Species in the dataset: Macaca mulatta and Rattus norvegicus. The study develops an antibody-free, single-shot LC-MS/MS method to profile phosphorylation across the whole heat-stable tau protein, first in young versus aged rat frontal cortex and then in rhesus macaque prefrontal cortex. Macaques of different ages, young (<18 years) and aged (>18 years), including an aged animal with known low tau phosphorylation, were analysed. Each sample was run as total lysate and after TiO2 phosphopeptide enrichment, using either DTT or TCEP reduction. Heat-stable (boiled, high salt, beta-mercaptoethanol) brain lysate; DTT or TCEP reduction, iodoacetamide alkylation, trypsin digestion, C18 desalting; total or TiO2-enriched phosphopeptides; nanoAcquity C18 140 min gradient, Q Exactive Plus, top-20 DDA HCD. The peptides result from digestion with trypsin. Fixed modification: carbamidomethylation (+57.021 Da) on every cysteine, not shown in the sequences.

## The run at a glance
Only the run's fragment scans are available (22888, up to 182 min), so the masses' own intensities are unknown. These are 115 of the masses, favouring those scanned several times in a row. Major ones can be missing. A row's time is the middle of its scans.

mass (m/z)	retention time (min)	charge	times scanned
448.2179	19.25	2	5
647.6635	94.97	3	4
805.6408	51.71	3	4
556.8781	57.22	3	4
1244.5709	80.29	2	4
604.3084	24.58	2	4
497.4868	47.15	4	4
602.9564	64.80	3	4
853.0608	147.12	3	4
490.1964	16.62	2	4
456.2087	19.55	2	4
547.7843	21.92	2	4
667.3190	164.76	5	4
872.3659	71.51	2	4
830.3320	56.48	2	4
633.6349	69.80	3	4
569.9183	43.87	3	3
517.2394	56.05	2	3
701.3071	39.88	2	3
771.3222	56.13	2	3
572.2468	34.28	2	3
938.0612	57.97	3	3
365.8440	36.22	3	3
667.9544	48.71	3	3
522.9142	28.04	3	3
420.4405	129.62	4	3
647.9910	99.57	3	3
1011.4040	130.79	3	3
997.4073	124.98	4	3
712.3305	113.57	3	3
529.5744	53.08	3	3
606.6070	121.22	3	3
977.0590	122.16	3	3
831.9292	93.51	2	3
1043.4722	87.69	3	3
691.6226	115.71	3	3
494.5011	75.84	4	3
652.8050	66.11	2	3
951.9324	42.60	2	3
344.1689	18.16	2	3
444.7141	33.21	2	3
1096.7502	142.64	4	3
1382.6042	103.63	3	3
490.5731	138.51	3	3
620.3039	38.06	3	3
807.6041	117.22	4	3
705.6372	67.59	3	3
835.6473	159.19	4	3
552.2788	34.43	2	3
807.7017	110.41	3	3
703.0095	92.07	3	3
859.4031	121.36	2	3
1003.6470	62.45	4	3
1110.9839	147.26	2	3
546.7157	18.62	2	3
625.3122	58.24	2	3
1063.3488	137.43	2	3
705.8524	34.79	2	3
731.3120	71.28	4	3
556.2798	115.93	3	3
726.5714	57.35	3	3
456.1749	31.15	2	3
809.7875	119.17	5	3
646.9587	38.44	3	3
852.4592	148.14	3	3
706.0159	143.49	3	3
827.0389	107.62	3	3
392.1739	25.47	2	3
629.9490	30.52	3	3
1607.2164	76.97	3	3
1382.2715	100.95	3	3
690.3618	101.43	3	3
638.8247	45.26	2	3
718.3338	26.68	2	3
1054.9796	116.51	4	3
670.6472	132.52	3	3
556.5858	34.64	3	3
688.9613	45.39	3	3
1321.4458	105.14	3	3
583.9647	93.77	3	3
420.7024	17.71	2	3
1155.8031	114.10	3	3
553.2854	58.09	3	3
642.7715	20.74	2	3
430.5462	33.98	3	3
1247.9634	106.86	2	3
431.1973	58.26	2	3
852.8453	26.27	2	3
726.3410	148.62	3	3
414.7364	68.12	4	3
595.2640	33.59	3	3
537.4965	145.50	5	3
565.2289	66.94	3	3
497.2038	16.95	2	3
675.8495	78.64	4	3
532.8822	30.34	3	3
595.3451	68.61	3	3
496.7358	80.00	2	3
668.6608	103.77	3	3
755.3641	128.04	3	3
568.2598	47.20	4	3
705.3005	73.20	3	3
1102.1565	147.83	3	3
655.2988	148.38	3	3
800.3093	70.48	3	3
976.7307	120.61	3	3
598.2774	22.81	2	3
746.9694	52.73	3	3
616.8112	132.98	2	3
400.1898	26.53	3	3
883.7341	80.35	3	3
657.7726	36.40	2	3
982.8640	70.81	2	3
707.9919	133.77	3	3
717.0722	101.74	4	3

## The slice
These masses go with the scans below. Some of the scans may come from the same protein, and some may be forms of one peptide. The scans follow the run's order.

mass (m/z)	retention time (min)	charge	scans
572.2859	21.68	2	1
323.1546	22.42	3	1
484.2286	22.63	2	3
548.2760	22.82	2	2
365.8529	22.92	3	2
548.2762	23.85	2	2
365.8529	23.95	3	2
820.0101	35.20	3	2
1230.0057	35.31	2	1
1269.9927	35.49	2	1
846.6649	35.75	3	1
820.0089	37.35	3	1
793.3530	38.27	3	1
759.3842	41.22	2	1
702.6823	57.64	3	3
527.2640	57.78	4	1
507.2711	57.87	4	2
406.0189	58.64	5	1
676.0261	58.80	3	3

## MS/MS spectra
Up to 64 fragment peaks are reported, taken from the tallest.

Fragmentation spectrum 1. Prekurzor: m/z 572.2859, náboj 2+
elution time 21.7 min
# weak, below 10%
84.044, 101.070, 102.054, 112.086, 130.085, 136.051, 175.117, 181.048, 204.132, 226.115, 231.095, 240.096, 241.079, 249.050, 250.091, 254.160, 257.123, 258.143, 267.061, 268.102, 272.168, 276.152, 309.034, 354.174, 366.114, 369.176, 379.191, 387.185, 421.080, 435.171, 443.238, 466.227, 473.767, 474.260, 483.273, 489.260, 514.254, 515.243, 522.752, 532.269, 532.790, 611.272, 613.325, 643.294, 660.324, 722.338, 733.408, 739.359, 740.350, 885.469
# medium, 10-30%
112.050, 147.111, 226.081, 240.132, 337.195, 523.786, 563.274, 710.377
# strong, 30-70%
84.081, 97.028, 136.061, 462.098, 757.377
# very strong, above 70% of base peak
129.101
Shortlist:
  EEKPQQQEK: very strong, 99%
From: Neurofilament medium polypeptide (Nefm, P12839, Rattus norvegicus)
Peak labels:
  147.111 y1
  276.152 y2
  532.269 y4
  660.324 y5
  757.377 y6
  379.191 y6(2+)
  885.469 y7
  443.238 y7(2+)
  387.185 b3
  740.350 b6
  129.101 y1-18
  130.085 y1-17
  258.143 y2-18
  514.254 y4-18
  515.243 y4-17
  643.294 y5-17
  739.359 y6-18
  241.079 b2-18
  369.176 b3-18
  466.227 b4-18
  722.338 b6-18
  102.054 a1
  231.095 a2
  563.274 parent-18(2+)
  354.174 int(PQQ)
  611.272 int(PQQQE)
  84.044 imm(E-18)
  84.081 imm(K-17)
  101.070 imm(Q)

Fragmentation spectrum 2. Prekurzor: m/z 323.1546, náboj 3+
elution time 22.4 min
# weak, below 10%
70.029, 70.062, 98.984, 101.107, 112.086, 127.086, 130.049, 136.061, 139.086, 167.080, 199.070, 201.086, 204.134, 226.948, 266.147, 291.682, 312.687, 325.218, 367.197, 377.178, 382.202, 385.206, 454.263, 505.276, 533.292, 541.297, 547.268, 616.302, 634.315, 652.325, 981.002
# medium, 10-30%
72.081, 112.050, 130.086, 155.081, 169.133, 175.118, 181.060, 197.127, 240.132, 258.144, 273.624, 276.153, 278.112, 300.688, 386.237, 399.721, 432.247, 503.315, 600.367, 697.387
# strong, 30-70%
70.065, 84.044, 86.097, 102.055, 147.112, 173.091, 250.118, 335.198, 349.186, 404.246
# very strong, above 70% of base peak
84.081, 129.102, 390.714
Shortlist:
  AES(+79.97)PVKEK: very strong, 99%
From: Neurofilament medium polypeptide (Nefm, P12839, Rattus norvegicus)
Peak labels:
  147.112 y1
  276.153 y2
  404.246 y3
  503.315 y4
  600.367 y5
  300.688 y5(2+)
  201.086 b2
  129.102 y1-18
  130.086 y1-17
  258.144 y2-18
  386.237 y3-18
  291.682 y5-18(2+)
  335.198 y6-98(2+)
  399.721 y7-98(2+)
  173.091 a2
  325.218 int(PVK)
  454.263 int(PVKE)
  70.065 imm(P)
  72.081 imm(V)
  84.044 imm(E-18)
  84.081 imm(K-17)
  101.107 imm(K)
  102.055 imm(E)

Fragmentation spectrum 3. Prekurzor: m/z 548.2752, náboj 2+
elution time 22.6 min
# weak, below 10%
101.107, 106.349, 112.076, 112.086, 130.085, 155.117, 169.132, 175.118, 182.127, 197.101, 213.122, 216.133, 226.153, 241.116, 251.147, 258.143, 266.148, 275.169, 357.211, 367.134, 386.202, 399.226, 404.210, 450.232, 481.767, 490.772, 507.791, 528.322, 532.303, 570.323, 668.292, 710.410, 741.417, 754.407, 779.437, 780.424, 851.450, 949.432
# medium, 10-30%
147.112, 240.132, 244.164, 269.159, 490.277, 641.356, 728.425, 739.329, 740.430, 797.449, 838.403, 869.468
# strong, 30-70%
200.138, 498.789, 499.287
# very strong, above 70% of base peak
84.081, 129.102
Shortlist:
  KEVAKES(+79.97)PK: very strong, 99%
From: Neurofilament medium polypeptide (Nefm, P12839, Rattus norvegicus)
Peak labels:
  147.112 y1
  244.164 y2
  668.292 y5
  739.329 y6
  838.403 y7
  258.143 b2
  357.211 b3
  949.432 b8
  129.102 y1-18
  130.085 y1-17
  226.153 y2-18
  570.323 y5-98
  641.356 y6-98
  740.430 y7-98
  869.468 y8-98
  240.132 b2-18
  241.116 b2-17
  754.407 b7-98
  851.450 b8-98
  101.107 a1
  499.287 parent-98(2+)
  84.081 imm(K-17)

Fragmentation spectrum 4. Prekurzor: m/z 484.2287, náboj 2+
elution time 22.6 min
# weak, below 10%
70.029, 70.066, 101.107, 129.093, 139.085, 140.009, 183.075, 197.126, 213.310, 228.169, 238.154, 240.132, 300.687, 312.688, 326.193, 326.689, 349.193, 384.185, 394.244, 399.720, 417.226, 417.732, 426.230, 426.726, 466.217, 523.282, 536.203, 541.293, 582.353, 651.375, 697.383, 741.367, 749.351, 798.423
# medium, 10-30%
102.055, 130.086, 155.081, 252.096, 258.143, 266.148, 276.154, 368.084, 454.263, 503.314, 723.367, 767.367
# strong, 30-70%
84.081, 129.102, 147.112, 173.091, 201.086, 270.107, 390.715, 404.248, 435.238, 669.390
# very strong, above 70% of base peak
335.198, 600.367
Same neutral mass as scan 2, at another charge and at about the same time. The peaks in common include scan 2's b2, y1, y2, y3, y4, y5 and y5(2+).
Shortlist:
  AES(+79.97)PVKEK: very strong, 99%
From: Neurofilament medium polypeptide (Nefm, P12839, Rattus norvegicus)
Peak labels:
  147.112 y1
  276.154 y2
  404.248 y3
  503.314 y4
  600.367 y5
  300.687 y5(2+)
  767.367 y6
  384.185 y6(2+)
  201.086 b2
  368.084 b3
  129.102 y1-18
  130.086 y1-17
  258.143 y2-18
  582.353 y5-18
  669.390 y6-98
  749.351 y6-18
  335.198 y6-98(2+)
  798.423 y7-98
  399.720 y7-98(2+)
  183.075 b2-18
  270.107 b3-98
  723.367 b7-98
  173.091 a2
  435.238 parent-98(2+)
  197.126 int(PV)
  228.169 int(VK)
  454.263 int(PVKE)
  70.066 imm(P)
  84.081 imm(K-17)
  101.107 imm(K)
  102.055 imm(E)

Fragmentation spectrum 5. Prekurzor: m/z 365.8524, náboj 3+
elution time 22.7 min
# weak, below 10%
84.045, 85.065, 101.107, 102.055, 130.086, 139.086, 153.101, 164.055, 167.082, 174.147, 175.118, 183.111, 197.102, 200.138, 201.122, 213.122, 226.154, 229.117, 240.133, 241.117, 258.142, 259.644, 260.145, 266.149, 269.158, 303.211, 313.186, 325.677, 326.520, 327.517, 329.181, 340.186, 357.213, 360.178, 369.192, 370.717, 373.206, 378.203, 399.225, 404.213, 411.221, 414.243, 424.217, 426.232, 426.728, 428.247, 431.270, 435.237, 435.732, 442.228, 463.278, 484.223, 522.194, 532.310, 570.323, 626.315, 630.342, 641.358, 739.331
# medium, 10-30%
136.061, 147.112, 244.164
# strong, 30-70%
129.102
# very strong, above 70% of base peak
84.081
The same neutral mass as scan 3, at another charge and at about the same time. Shared peaks include scan 3's b2, b3, y1, y2 and y6.
Shortlist:
  KEVAKES(+79.97)PK: very strong, 99%
From: Neurofilament medium polypeptide (Nefm, P12839, Rattus norvegicus)
Peak labels:
  147.112 y1
  244.164 y2
  739.331 y6
  484.223 y8(2+)
  258.142 b2
  357.213 b3
  428.247 b4
  129.102 y1-18
  130.086 y1-17
  226.154 y2-18
  313.186 y3-98
  442.228 y4-98
  522.194 y4-18
  570.323 y5-98
  641.358 y6-98
  370.717 y7-98(2+)
  435.237 y8-98(2+)
  240.133 b2-18
  241.117 b2-17
  340.186 b3-17
  411.221 b4-17
  426.232 b8-98(2+)
  101.107 a1
  360.178 parent-17(3+)
  329.181 int(AKE)
  84.045 imm(E-18)
  84.081 imm(K-17)
  102.055 imm(E)

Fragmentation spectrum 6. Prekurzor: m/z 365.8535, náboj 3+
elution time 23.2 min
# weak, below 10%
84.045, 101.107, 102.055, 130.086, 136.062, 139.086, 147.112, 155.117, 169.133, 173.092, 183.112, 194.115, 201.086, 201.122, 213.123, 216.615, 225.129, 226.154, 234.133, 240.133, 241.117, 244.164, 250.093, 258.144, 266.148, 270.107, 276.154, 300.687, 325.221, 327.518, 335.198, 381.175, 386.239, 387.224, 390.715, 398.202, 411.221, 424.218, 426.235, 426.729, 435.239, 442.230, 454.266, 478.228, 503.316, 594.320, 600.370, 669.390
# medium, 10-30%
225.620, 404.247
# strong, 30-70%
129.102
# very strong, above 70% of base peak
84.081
Against scan 4, the neutral mass is about 128.10 Da heavier. The peaks in common include scan 4's y1, y2, y3, y4, y5 and y5(2+).
Shortlist:
  KAES(+79.97)PVKEK: very strong, 99%
From: Neurofilament medium polypeptide (Nefm, P12839, Rattus norvegicus)
Peak labels:
  147.112 y1
  276.154 y2
  404.247 y3
  503.316 y4
  600.370 y5
  300.687 y5(2+)
  129.102 y1-18
  130.086 y1-17
  258.144 y2-18
  386.239 y3-18
  387.224 y3-17
  194.115 y3-17(2+)
  669.390 y6-98
  335.198 y6-98(2+)
  435.239 y8-98(2+)
  183.112 b2-17
  398.202 b4-98
  594.320 b6-98
  426.235 b8-98(2+)
  101.107 a1
  325.221 int(PVK)
  454.266 int(PVKE)
  84.045 imm(E-18)
  84.081 imm(K-17)
  102.055 imm(E)

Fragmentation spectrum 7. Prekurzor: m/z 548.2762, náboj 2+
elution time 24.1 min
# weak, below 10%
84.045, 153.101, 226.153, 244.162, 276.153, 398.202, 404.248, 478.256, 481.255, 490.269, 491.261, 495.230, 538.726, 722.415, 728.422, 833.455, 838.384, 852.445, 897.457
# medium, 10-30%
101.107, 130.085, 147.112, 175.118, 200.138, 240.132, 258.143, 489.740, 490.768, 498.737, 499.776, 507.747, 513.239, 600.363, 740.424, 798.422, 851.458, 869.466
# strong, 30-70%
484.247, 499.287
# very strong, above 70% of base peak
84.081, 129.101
Same neutral mass as scan 6, in a different charge state. Shared peaks include that scan's y1, y2, y3 and y5.
Shortlist:
  KAES(+79.97)PVKEK: very strong, 99%
From: Neurofilament medium polypeptide (Nefm, P12839, Rattus norvegicus)
Peak labels:
  147.112 y1
  276.153 y2
  404.248 y3
  600.363 y5
  200.138 b2
  129.101 y1-18
  130.085 y1-17
  258.143 y2-18
  798.422 y7-98
  869.466 y8-98
  398.202 b4-98
  722.415 b7-98
  851.458 b8-98
  101.107 a1
  499.287 parent-98(2+)
  84.045 imm(E-18)
  84.081 imm(K-17)

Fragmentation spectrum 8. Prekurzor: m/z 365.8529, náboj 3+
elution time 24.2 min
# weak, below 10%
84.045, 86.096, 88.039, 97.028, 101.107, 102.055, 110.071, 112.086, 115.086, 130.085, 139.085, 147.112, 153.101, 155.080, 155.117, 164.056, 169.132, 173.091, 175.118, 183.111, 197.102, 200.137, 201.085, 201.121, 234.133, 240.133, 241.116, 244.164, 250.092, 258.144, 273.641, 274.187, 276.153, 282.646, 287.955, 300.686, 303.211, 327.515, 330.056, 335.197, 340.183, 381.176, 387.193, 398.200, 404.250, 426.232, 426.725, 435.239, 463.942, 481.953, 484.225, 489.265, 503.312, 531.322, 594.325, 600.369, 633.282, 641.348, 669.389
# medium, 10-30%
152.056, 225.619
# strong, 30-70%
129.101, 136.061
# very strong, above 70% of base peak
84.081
Same neutral mass as scan 7, in a different charge state and at about the same time. The peaks in common include that scan's b2, y1, y2, y3 and y5.
Shortlist:
  KAES(+79.97)PVKEK: very strong, 99%
From: Neurofilament medium polypeptide (Nefm, P12839, Rattus norvegicus)
Peak labels:
  147.112 y1
  276.153 y2
  404.250 y3
  503.312 y4
  600.369 y5
  300.686 y5(2+)
  484.225 y8(2+)
  200.137 b2
  129.101 y1-18
  130.085 y1-17
  258.144 y2-18
  669.389 y6-98
  335.197 y6-98(2+)
  435.239 y8-98(2+)
  183.111 b2-17
  398.200 b4-98
  594.325 b6-98
  426.232 b8-98(2+)
  101.107 a1
  84.045 imm(E-18)
  84.081 imm(K-17)
  102.055 imm(E)

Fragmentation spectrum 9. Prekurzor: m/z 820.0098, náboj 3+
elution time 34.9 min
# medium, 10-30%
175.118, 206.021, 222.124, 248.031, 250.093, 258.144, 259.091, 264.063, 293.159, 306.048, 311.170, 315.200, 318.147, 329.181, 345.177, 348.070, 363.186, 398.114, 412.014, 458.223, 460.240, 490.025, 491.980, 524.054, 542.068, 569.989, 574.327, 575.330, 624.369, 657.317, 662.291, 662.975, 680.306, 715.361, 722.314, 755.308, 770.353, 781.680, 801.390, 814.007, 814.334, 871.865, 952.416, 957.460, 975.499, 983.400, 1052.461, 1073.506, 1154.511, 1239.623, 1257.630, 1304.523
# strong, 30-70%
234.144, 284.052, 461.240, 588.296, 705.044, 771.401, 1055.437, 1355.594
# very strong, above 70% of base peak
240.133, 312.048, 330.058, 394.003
Shortlist:
  EKAEEEGGSEEEVGDKS(+79.97)PQESK: strong, 90%
From: Neurofilament medium polypeptide (Nefm, P12839, Rattus norvegicus)
Peak labels:
  234.144 y2
  363.186 y3
  588.296 y5
  755.308 y6
  1055.437 y9
  1154.511 y10
  871.865 y16(2+)
  258.144 b2
  329.181 b3
  458.223 b4
  1304.523 b12
  345.177 y3-18
  657.317 y6-98
  957.460 y9-98
  240.133 b2-18
  311.170 b3-18
  814.007 parent-18(3+)
  814.334 parent-17(3+)

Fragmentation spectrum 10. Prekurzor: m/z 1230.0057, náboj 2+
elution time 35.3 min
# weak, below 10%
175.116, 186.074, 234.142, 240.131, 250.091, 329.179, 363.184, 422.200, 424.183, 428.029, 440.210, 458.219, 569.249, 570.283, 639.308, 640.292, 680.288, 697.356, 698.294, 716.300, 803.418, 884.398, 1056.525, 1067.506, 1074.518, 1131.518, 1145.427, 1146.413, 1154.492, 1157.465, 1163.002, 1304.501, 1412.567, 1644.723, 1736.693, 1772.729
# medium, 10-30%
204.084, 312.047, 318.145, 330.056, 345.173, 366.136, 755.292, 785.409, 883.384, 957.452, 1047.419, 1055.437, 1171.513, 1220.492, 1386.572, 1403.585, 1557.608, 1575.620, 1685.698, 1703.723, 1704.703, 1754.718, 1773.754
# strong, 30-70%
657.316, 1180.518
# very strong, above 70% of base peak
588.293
Shortlist:
  EKAEEEGGSEEEVGDKS(+79.97)PQESK at M+1: very strong, 99%
From: Neurofilament medium polypeptide (Nefm, P12839, Rattus norvegicus)
Peak labels:
  234.142 y2
  363.184 y3
  588.293 y5
  755.292 y6
  883.384 y7
  1055.437 y9
  1154.492 y10
  1412.567 y12
  1685.698 y15
  329.179 b3
  458.219 b4
  716.300 b6
  1304.501 b12
  1403.585 b13
  1575.620 b15
  1703.723 b16
  345.173 y3-18
  570.283 y5-18
  657.316 y6-98
  785.409 y7-98
  957.452 y9-98
  1056.525 y10-98
  1644.723 y16-98
  1773.754 y17-98
  240.131 b2-18
  440.210 b4-18
  569.249 b5-18
  698.294 b6-18
  1157.465 b11-18
  1386.572 b13-17
  1557.608 b15-18
  1772.729 b17-98
  1180.518 parent-98(2+)
  1220.492 parent-18(2+)

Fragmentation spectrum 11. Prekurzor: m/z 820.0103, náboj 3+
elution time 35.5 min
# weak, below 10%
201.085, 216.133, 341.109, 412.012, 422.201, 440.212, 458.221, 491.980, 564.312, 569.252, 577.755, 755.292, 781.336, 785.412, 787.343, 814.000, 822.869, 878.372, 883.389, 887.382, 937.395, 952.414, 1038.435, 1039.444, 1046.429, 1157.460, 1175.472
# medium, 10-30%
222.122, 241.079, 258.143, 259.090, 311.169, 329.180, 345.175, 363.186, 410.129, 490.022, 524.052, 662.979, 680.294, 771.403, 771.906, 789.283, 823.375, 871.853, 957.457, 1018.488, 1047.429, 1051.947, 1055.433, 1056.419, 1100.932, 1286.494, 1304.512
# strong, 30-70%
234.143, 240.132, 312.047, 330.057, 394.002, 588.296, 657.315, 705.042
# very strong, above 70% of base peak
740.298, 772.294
The same precursor as scan 9. Shared peaks include scan 9's b4, b12, y2, y3, y5, y6, y9 and y16(2+).
Shortlist:
  EKAEEEGGSEEEVGDKS(+79.97)PQESK: very strong, 99%
From: Neurofilament medium polypeptide (Nefm, P12839, Rattus norvegicus)
Peak labels:
  234.143 y2
  363.186 y3
  588.296 y5
  755.292 y6
  883.389 y7
  1055.433 y9
  577.755 y10(2+)
  871.853 y16(2+)
  1100.932 y20(2+)
  258.143 b2
  329.180 b3
  458.221 b4
  1046.429 b10
  1175.472 b11
  1304.512 b12
  216.133 y2-18
  345.175 y3-18
  657.315 y6-98
  785.412 y7-98
  957.457 y9-98
  822.869 y16-98(2+)
  887.382 y17-98(2+)
  1056.419 y19-18(2+)
  1051.947 y20-98(2+)
  240.132 b2-18
  311.169 b3-18
  440.212 b4-18
  569.252 b5-18
  1157.460 b11-18
  1286.494 b12-18
  787.343 parent-98(3+)
  814.000 parent-18(3+)
  201.085 int(AE)
  241.079 int(EE-18)
  259.090 int(EE)
  823.375 y16-98(2+) isotope

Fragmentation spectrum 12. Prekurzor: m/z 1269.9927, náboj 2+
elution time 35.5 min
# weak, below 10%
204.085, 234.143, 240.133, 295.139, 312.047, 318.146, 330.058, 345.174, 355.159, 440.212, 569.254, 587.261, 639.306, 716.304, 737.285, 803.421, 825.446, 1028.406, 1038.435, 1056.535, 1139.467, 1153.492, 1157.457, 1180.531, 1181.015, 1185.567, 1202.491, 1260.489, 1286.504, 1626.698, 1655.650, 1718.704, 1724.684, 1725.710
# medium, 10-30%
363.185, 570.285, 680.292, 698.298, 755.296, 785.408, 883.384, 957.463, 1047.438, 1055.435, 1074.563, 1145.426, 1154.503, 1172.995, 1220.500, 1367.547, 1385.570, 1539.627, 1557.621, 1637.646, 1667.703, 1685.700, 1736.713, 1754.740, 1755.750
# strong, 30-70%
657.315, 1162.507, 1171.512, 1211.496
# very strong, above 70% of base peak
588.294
Shortlist:
  EKAEEEGGS(+79.97)EEEVGDKS(+79.97)PQESK at M+1: very strong, 99%
From: Neurofilament medium polypeptide (Nefm, P12839, Rattus norvegicus)
Peak labels:
  234.143 y2
  363.185 y3
  588.294 y5
  755.296 y6
  883.384 y7
  1055.435 y9
  1154.503 y10
  587.261 b5
  716.304 b6
  345.174 y3-18
  570.285 y5-18
  657.315 y6-98
  737.285 y6-18
  785.408 y7-98
  957.463 y9-98
  1056.535 y10-98
  1185.567 y11-98
  1724.684 y16-98
  240.133 b2-18
  440.212 b4-18
  569.254 b5-18
  698.298 b6-18
  1028.406 b10-98
  1157.457 b11-98
  1286.504 b12-98
  1385.570 b13-98
  1557.621 b15-98
  1685.700 b16-98
  1220.500 parent-98(2+)
  1260.489 parent-18(2+)
  355.159 int(PQE)

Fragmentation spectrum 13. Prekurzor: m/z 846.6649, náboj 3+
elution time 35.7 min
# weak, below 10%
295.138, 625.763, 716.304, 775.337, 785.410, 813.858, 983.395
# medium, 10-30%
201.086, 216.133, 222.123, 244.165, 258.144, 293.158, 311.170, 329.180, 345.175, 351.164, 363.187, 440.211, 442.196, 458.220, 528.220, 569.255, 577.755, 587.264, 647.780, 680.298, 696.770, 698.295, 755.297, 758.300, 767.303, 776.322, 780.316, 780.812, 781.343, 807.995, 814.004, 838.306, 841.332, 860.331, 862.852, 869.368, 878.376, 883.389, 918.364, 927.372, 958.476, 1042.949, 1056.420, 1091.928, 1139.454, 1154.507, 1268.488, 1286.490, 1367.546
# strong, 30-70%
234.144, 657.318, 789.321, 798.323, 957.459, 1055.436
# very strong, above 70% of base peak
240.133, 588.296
Against scan 11, this peptide measures about 79.96 Da heavier. Shared peaks include scan 11's b4, y2, y3, y5, y6, y7, y9 and y10(2+).
Shortlist:
  EKAEEEGGS(+79.97)EEEVGDKS(+79.97)PQESK: very strong, 99%
From: Neurofilament medium polypeptide (Nefm, P12839, Rattus norvegicus)
Peak labels:
  234.144 y2
  363.187 y3
  588.296 y5
  755.297 y6
  883.389 y7
  442.196 y7(2+)
  1055.436 y9
  528.220 y9(2+)
  1154.507 y10
  577.755 y10(2+)
  258.144 b2
  329.180 b3
  458.220 b4
  587.264 b5
  716.304 b6
  216.133 y2-18
  345.175 y3-18
  657.318 y6-98
  785.410 y7-98
  957.459 y9-98
  862.852 y16-98(2+)
  927.372 y17-98(2+)
  1056.420 y19-98(2+)
  1091.928 y20-98(2+)
  240.133 b2-18
  311.170 b3-18
  440.211 b4-18
  569.255 b5-18
  698.295 b6-18
  1286.490 b12-98
  814.004 parent-98(3+)
  201.086 int(AE)

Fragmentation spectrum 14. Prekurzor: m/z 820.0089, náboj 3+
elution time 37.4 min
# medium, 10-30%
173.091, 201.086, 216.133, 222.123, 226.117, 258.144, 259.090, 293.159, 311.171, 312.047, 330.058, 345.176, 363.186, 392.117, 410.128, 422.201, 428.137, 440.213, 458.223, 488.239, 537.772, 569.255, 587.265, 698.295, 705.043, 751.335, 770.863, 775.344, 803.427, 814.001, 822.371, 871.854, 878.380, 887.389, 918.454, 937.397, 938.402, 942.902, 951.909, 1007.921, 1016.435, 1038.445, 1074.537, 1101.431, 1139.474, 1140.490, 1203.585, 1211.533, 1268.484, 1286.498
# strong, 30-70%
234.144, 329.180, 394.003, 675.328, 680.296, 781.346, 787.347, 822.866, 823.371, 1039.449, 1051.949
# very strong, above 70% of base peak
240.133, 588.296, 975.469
The same precursor as scan 9, but 2 min later. A modification may sit on another residue here, which would move the fragments between the two sites. The peaks in common include scan 9's b2, b3, b4, y2, y3, y5 and y16(2+).
Shortlist:
  EKAEEEGGS(+79.97)EEEVGDKSPQESK: very strong, 99%
From: Neurofilament medium polypeptide (Nefm, P12839, Rattus norvegicus)
Peak labels:
  234.144 y2
  363.186 y3
  588.296 y5
  675.328 y6
  803.427 y7
  918.454 y8
  975.469 y9
  488.239 y9(2+)
  1074.537 y10
  537.772 y10(2+)
  1203.585 y11
  871.854 y16(2+)
  258.144 b2
  329.180 b3
  458.223 b4
  587.265 b5
  216.133 y2-18
  345.176 y3-18
  173.091 y3-18(2+)
  822.866 y16-98(2+)
  887.389 y17-98(2+)
  951.909 y18-98(2+)
  1016.435 y19-98(2+)
  1051.949 y20-98(2+)
  240.133 b2-18
  311.171 b3-18
  440.213 b4-18
  569.255 b5-18
  698.295 b6-18
  1286.498 b12-98
  787.347 parent-98(3+)
  814.001 parent-18(3+)
  201.086 int(AE)
  226.117 int(PQ)
  259.090 int(EE)
  823.371 y16-98(2+) isotope

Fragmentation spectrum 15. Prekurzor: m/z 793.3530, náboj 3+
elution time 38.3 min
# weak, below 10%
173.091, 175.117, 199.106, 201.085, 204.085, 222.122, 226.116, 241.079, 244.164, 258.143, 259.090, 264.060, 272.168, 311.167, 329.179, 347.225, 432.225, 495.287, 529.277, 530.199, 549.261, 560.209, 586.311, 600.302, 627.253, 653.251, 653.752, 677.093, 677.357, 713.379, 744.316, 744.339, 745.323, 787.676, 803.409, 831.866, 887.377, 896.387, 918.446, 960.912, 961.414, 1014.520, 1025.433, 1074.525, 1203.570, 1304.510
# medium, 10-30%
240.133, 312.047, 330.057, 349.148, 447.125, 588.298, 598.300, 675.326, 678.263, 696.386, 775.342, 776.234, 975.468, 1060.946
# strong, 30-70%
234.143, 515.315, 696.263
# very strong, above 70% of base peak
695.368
Compared with scan 14, the neutral mass is about 79.97 Da lighter. The peaks in common include scan 14's y2, y5, y6, y7, y8, y9, y10 and y11. Shifted by that mass, divided by the ion's charge: scan 14's y16(2+) to 831.866.
Shortlist:
  EKAEEEGGSEEEVGDKSPQESK: very strong, 99%
From: Neurofilament medium polypeptide (Nefm, P12839, Rattus norvegicus)
Peak labels:
  234.143 y2
  588.298 y5
  675.326 y6
  803.409 y7
  918.446 y8
  975.468 y9
  1074.525 y10
  1203.570 y11
  831.866 y16(2+)
  896.387 y17(2+)
  960.912 y18(2+)
  1025.433 y19(2+)
  1060.946 y20(2+)
  258.143 b2
  329.179 b3
  1304.510 b12
  173.091 y3-18(2+)
  240.133 b2-18
  311.167 b3-18
  787.676 parent-17(3+)
  961.414 y18(2+) isotope

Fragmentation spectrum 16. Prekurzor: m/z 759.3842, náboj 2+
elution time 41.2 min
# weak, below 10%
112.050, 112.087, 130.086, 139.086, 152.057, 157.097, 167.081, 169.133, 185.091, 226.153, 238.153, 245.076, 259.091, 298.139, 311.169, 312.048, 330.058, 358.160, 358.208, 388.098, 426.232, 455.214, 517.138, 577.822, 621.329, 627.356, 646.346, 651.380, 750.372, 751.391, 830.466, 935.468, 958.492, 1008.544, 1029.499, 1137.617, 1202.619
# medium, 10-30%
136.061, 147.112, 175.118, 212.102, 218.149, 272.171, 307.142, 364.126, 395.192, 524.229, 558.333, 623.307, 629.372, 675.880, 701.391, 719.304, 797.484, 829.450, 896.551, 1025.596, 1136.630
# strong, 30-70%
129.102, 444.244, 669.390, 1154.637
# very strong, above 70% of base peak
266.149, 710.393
Shortlist:
  S(+79.97)PVEEVKPKPEAK: very strong, 99%
From: Neurofilament medium polypeptide (Nefm, P12839, Rattus norvegicus)
Peak labels:
  147.112 y1
  218.149 y2
  444.244 y4
  669.390 y6
  797.484 y7
  896.551 y8
  1025.596 y9
  1154.637 y10
  577.822 y10(2+)
  627.356 y11(2+)
  675.880 y12(2+)
  364.126 b3
  129.102 y1-18
  130.086 y1-17
  426.232 y4-18
  651.380 y6-18
  1136.630 y10-18
  1137.617 y10-17
  167.081 b2-98
  266.149 b3-98
  395.192 b4-98
  524.229 b5-98
  623.307 b6-98
  751.391 b7-98
  710.393 parent-98(2+)
  750.372 parent-18(2+)
  226.153 int(KP)
  259.091 int(EE)
  298.139 int(PEA)
  358.160 int(VEE)
  455.214 int(PVEE)

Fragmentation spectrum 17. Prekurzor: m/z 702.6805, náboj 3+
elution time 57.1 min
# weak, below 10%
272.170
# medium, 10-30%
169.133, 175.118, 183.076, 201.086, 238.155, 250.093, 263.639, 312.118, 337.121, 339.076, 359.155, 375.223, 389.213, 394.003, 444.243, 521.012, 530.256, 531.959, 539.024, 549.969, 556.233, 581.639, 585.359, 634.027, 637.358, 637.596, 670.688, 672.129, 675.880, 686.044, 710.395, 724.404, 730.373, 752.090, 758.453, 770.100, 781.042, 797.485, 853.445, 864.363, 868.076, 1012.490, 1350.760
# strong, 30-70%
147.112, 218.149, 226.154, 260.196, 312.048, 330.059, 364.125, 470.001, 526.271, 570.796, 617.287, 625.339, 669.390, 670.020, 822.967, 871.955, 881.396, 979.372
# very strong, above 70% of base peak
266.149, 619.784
Relative to scan 16, the neutral mass is about 588.27 Da heavier. Shared peaks include scan 16's b3, y1, y2, y4, y6, y7 and y12(2+). Moved by the same mass, divided by the ion's charge: that scan's y10(2+) to 871.955 (y15(2+) here).
Shortlist:
  S(+79.97)PVPKS(+79.97)PVEEVKPKPEAK: strong, 90%
From: Neurofilament medium polypeptide (Nefm, P12839, Rattus norvegicus)
Peak labels:
  147.112 y1
  218.149 y2
  444.243 y4
  669.390 y6
  797.485 y7
  1350.760 y12
  675.880 y12(2+)
  871.955 y15(2+)
  581.639 y15(3+)
  364.125 b3
  710.395 y13-98(2+)
  822.967 y15-98(2+)
  266.149 b3-98
  670.020 parent-98(3+)

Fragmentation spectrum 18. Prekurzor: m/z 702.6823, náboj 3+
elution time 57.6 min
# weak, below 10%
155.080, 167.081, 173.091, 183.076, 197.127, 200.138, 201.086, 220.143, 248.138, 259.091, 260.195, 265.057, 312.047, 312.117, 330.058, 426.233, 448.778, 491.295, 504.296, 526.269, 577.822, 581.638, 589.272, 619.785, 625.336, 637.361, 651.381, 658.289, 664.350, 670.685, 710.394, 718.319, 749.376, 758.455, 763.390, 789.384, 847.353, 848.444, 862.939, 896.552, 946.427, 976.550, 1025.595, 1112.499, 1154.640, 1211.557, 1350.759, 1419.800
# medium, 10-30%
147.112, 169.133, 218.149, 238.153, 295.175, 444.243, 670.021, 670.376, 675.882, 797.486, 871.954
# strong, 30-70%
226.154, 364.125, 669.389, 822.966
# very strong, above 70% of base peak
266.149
The same precursor as scan 17. Recurring here: that scan's y2, y4, y6, y7, y12, y12(2+), y15(2+) and y15(3+).
Shortlist:
  S(+79.97)PVPKS(+79.97)PVEEVKPKPEAK: very strong, 99%
From: Neurofilament medium polypeptide (Nefm, P12839, Rattus norvegicus)
Peak labels:
  147.112 y1
  218.149 y2
  444.243 y4
  669.389 y6
  797.486 y7
  896.552 y8
  448.778 y8(2+)
  1025.595 y9
  1154.640 y10
  577.822 y10(2+)
  1350.759 y12
  675.882 y12(2+)
  871.954 y15(2+)
  581.638 y15(3+)
  265.057 b2
  364.125 b3
  589.272 b5
  200.138 y2-18
  426.233 y4-18
  651.381 y6-18
  504.296 y9-18(2+)
  710.394 y13-98(2+)
  822.966 y15-98(2+)
  167.081 b2-98
  266.149 b3-98
  491.295 b5-98
  658.289 b6-98
  1112.499 b10-98
  1211.557 b11-98
  670.021 parent-98(3+)
  169.133 int(PV-28)
  173.091 int(EA-28)
  183.076 int(EA-18)
  197.127 int(PV)
  201.086 int(EA)
  226.154 int(PK)
  259.091 int(EE)
  718.319 int(PKS(+79.97)PVE)

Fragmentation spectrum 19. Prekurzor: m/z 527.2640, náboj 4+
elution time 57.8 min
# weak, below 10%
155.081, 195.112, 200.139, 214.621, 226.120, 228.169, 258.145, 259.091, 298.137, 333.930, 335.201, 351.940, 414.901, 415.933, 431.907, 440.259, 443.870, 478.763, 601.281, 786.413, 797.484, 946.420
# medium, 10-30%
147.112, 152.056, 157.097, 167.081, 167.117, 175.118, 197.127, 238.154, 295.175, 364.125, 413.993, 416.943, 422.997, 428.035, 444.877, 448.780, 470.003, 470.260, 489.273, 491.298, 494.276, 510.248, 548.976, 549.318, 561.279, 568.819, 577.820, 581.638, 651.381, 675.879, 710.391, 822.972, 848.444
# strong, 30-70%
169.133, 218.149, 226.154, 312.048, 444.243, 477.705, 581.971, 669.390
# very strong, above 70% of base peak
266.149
Same neutral mass as scan 18, in a different charge state and at about the same time. Recurring here: scan 18's y2, y4, y6, y7, y8(2+), y10(2+), y12(2+) and y15(3+).
Shortlist:
  S(+79.97)PVPKS(+79.97)PVEEVKPKPEAK: very strong, 99%
From: Neurofilament medium polypeptide (Nefm, P12839, Rattus norvegicus)
Peak labels:
  147.112 y1
  218.149 y2
  444.243 y4
  669.390 y6
  335.201 y6(2+)
  797.484 y7
  448.780 y8(2+)
  577.820 y10(2+)
  675.879 y12(2+)
  581.638 y15(3+)
  364.125 b3
  200.139 y2-18
  651.381 y6-18
  568.819 y10-18(2+)
  710.391 y13-98(2+)
  822.972 y15-98(2+)
  167.081 b2-98
  266.149 b3-98
  491.298 b5-98
  298.137 int(PEA)
  581.971 y15(3+) isotope

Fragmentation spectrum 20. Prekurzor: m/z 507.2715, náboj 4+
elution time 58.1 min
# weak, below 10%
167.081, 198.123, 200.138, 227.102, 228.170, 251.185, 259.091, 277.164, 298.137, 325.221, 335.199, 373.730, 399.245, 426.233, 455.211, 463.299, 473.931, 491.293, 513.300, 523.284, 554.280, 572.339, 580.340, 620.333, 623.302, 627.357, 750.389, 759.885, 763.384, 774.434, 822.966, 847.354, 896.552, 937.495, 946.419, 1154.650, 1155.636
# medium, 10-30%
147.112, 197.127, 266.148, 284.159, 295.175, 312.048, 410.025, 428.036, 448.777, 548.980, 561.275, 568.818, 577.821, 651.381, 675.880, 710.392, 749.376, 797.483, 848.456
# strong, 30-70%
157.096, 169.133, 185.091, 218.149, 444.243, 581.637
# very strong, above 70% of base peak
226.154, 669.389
Relative to scan 17, the neutral mass is about 79.96 Da lighter. The peaks in common include that scan's y1, y2, y4, y6, y7, y12(2+) and y15(3+). Moved by the same mass: scan 17's b3 to 284.159.
Shortlist:
  SPVPKS(+79.97)PVEEVKPKPEAK: very strong, 99%
From: Neurofilament medium polypeptide (Nefm, P12839, Rattus norvegicus)
Peak labels:
  147.112 y1
  218.149 y2
  444.243 y4
  572.339 y5
  669.389 y6
  335.199 y6(2+)
  797.483 y7
  399.245 y7(2+)
  896.552 y8
  448.777 y8(2+)
  513.300 y9(2+)
  577.821 y10(2+)
  627.357 y11(2+)
  675.880 y12(2+)
  581.637 y15(3+)
  185.091 b2
  284.159 b3
  200.138 y2-18
  426.233 y4-18
  651.381 y6-18
  568.818 y10-18(2+)
  710.392 y13-98(2+)
  774.434 y14-98(2+)
  822.966 y15-98(2+)
  167.081 b2-18
  266.148 b3-18
  491.293 b5-18
  157.096 a2
  169.133 int(PV-28)
  197.127 int(PV)
  226.154 int(PK)
  227.102 int(PE)
  228.170 int(VK)
  259.091 int(EE)
  298.137 int(PEA)
  325.221 int(VPK)
  455.211 int(PVEE)
  523.284 int(PKPEA)
  554.280 int(PVEEV)

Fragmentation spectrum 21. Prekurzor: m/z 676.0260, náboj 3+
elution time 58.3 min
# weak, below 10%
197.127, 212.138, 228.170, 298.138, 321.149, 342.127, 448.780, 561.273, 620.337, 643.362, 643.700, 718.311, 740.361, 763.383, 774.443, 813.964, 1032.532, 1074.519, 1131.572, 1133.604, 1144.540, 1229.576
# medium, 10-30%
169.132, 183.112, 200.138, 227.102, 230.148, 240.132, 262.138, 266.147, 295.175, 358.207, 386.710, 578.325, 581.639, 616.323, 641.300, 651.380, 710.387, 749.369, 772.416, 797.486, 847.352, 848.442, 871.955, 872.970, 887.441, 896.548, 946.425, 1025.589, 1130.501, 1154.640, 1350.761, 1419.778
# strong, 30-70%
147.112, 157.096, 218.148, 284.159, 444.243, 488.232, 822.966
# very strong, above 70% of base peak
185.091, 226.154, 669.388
The same neutral mass as scan 20, in a different charge state and at about the same time. The peaks in common include scan 20's y1, y2, y4, y6, y7, y8, y8(2+) and y15(3+).
Shortlist:
  SPVPKS(+79.97)PVEEVKPKPEAK: very strong, 99%
From: Neurofilament medium polypeptide (Nefm, P12839, Rattus norvegicus)
Peak labels:
  147.112 y1
  218.148 y2
  444.243 y4
  669.388 y6
  797.486 y7
  896.548 y8
  448.780 y8(2+)
  1025.589 y9
  1154.640 y10
  1350.761 y12
  871.955 y15(2+)
  581.639 y15(3+)
  185.091 b2
  284.159 b3
  1130.501 b10
  1229.576 b11
  200.138 y2-18
  651.380 y6-18
  1419.778 y13-98
  710.387 y13-98(2+)
  822.966 y15-98(2+)
  266.147 b3-18
  578.325 b6-98
  774.443 b8-98
  1032.532 b10-98
  157.096 a2
  643.362 parent-98(3+)
  169.132 int(PV-28)
  197.127 int(PV)
  226.154 int(PK)
  227.102 int(PE)
  228.170 int(VK)
  298.138 int(PEA)
  718.311 int(PKS(+79.97)PVE)
  643.700 parent-98(3+) isotope

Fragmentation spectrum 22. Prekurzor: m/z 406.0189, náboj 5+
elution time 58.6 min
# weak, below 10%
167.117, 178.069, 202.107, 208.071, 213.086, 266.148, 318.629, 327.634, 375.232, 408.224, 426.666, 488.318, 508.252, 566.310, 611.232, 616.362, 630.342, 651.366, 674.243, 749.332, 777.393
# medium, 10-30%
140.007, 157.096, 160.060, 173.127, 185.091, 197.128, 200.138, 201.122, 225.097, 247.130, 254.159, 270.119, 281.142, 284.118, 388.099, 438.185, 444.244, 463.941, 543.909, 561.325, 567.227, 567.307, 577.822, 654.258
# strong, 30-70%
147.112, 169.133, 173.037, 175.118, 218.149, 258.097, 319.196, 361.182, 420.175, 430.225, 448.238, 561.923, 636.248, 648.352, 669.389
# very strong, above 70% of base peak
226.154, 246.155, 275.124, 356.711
Same neutral mass as scan 20, at another charge. Recurring here: scan 20's b2, y1, y2, y4, y6 and y10(2+).
Shortlist:
  SPVPKS(+79.97)PVEEVKPKPEAK: strong, 85%
  S(+79.97)PVPKSPVEEVKPKPEAK: very weak, 5%
From: Neurofilament medium polypeptide (Nefm, P12839, Rattus norvegicus)
Peak labels, taking the likeliest candidate:
  147.112 y1
  218.149 y2
  444.244 y4
  669.389 y6
  577.822 y10(2+)
  185.091 b2
  200.138 y2-18
  201.122 y2-17
  266.148 b3-18
  157.096 a2

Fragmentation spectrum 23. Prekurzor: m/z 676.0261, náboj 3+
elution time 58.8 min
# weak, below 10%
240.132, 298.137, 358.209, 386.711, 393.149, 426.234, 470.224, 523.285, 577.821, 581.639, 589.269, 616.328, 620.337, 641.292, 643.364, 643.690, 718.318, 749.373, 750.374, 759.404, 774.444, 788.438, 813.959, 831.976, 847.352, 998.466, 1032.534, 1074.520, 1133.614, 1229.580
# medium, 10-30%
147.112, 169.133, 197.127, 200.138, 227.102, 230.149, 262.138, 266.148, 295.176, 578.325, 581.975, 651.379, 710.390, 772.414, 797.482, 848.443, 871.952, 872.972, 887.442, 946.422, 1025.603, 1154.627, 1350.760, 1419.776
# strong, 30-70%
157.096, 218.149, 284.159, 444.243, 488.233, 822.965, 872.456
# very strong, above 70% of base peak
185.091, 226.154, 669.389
The same precursor as scan 21. Recurring here: scan 21's y4, y6, y7, y9, y10, y12, y15(2+) and y15(3+).
Shortlist:
  SPVPKS(+79.97)PVEEVKPKPEAK: very strong, 99%
From: Neurofilament medium polypeptide (Nefm, P12839, Rattus norvegicus)
Peak labels:
  147.112 y1
  218.149 y2
  444.243 y4
  669.389 y6
  797.482 y7
  1025.603 y9
  1154.627 y10
  577.821 y10(2+)
  1350.760 y12
  871.952 y15(2+)
  581.639 y15(3+)
  185.091 b2
  284.159 b3
  1229.580 b11
  200.138 y2-18
  426.234 y4-18
  651.379 y6-18
  1419.776 y13-98
  710.390 y13-98(2+)
  750.374 y13-18(2+)
  822.965 y15-98(2+)
  266.148 b3-18
  578.325 b6-98
  774.444 b8-98
  1032.534 b10-98
  157.096 a2
  643.364 parent-98(3+)
  169.133 int(PV-28)
  197.127 int(PV)
  226.154 int(PK)
  227.102 int(PE)
  298.137 int(PEA)
  393.149 int(PKS(+79.97))
  523.285 int(PKPEA)
  589.269 int(PVPKS(+79.97))
  718.318 int(PKS(+79.97)PVE)
  872.456 y15(2+) isotope

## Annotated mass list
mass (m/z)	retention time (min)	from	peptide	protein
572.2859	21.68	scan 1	EEKPQQQEK	Nefm
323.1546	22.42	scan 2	AES(+79.97)PVKEK	Nefm
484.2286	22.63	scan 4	AES(+79.97)PVKEK	Nefm
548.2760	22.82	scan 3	KEVAKES(+79.97)PK	Nefm
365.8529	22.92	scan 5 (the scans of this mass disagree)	KEVAKES(+79.97)PK	Nefm
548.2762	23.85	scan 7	KAES(+79.97)PVKEK	Nefm
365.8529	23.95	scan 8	KAES(+79.97)PVKEK	Nefm
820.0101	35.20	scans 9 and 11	EKAEEEGGSEEEVGDKS(+79.97)PQESK	Nefm
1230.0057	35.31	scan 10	EKAEEEGGSEEEVGDKS(+79.97)PQESK at M+1	Nefm
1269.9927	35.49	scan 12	EKAEEEGGS(+79.97)EEEVGDKS(+79.97)PQESK at M+1	Nefm
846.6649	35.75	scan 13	EKAEEEGGS(+79.97)EEEVGDKS(+79.97)PQESK	Nefm
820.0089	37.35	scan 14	EKAEEEGGS(+79.97)EEEVGDKSPQESK	Nefm
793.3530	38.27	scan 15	EKAEEEGGSEEEVGDKSPQESK	Nefm
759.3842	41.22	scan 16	S(+79.97)PVEEVKPKPEAK	Nefm
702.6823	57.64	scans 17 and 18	S(+79.97)PVPKS(+79.97)PVEEVKPKPEAK	Nefm
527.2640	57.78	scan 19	S(+79.97)PVPKS(+79.97)PVEEVKPKPEAK	Nefm
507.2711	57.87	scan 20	SPVPKS(+79.97)PVEEVKPKPEAK	Nefm
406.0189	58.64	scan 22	SPVPKS(+79.97)PVEEVKPKPEAK (site uncertain)	Nefm
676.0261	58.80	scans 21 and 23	SPVPKS(+79.97)PVEEVKPKPEAK	Nefm

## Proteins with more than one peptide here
- Scans 1, 2, 3, 4, 5, 6, 7, 8, 9, 10, 11, 12, 13, 14, 15, 16, 17, 18, 19, 20, 21, 22 and 23: 7 peptides of Neurofilament medium polypeptide (Nefm, P12839, Rattus norvegicus). These scans cover residues 604-621, 637-645, 664-672, 694-702 and 705-726 of its 846 residues.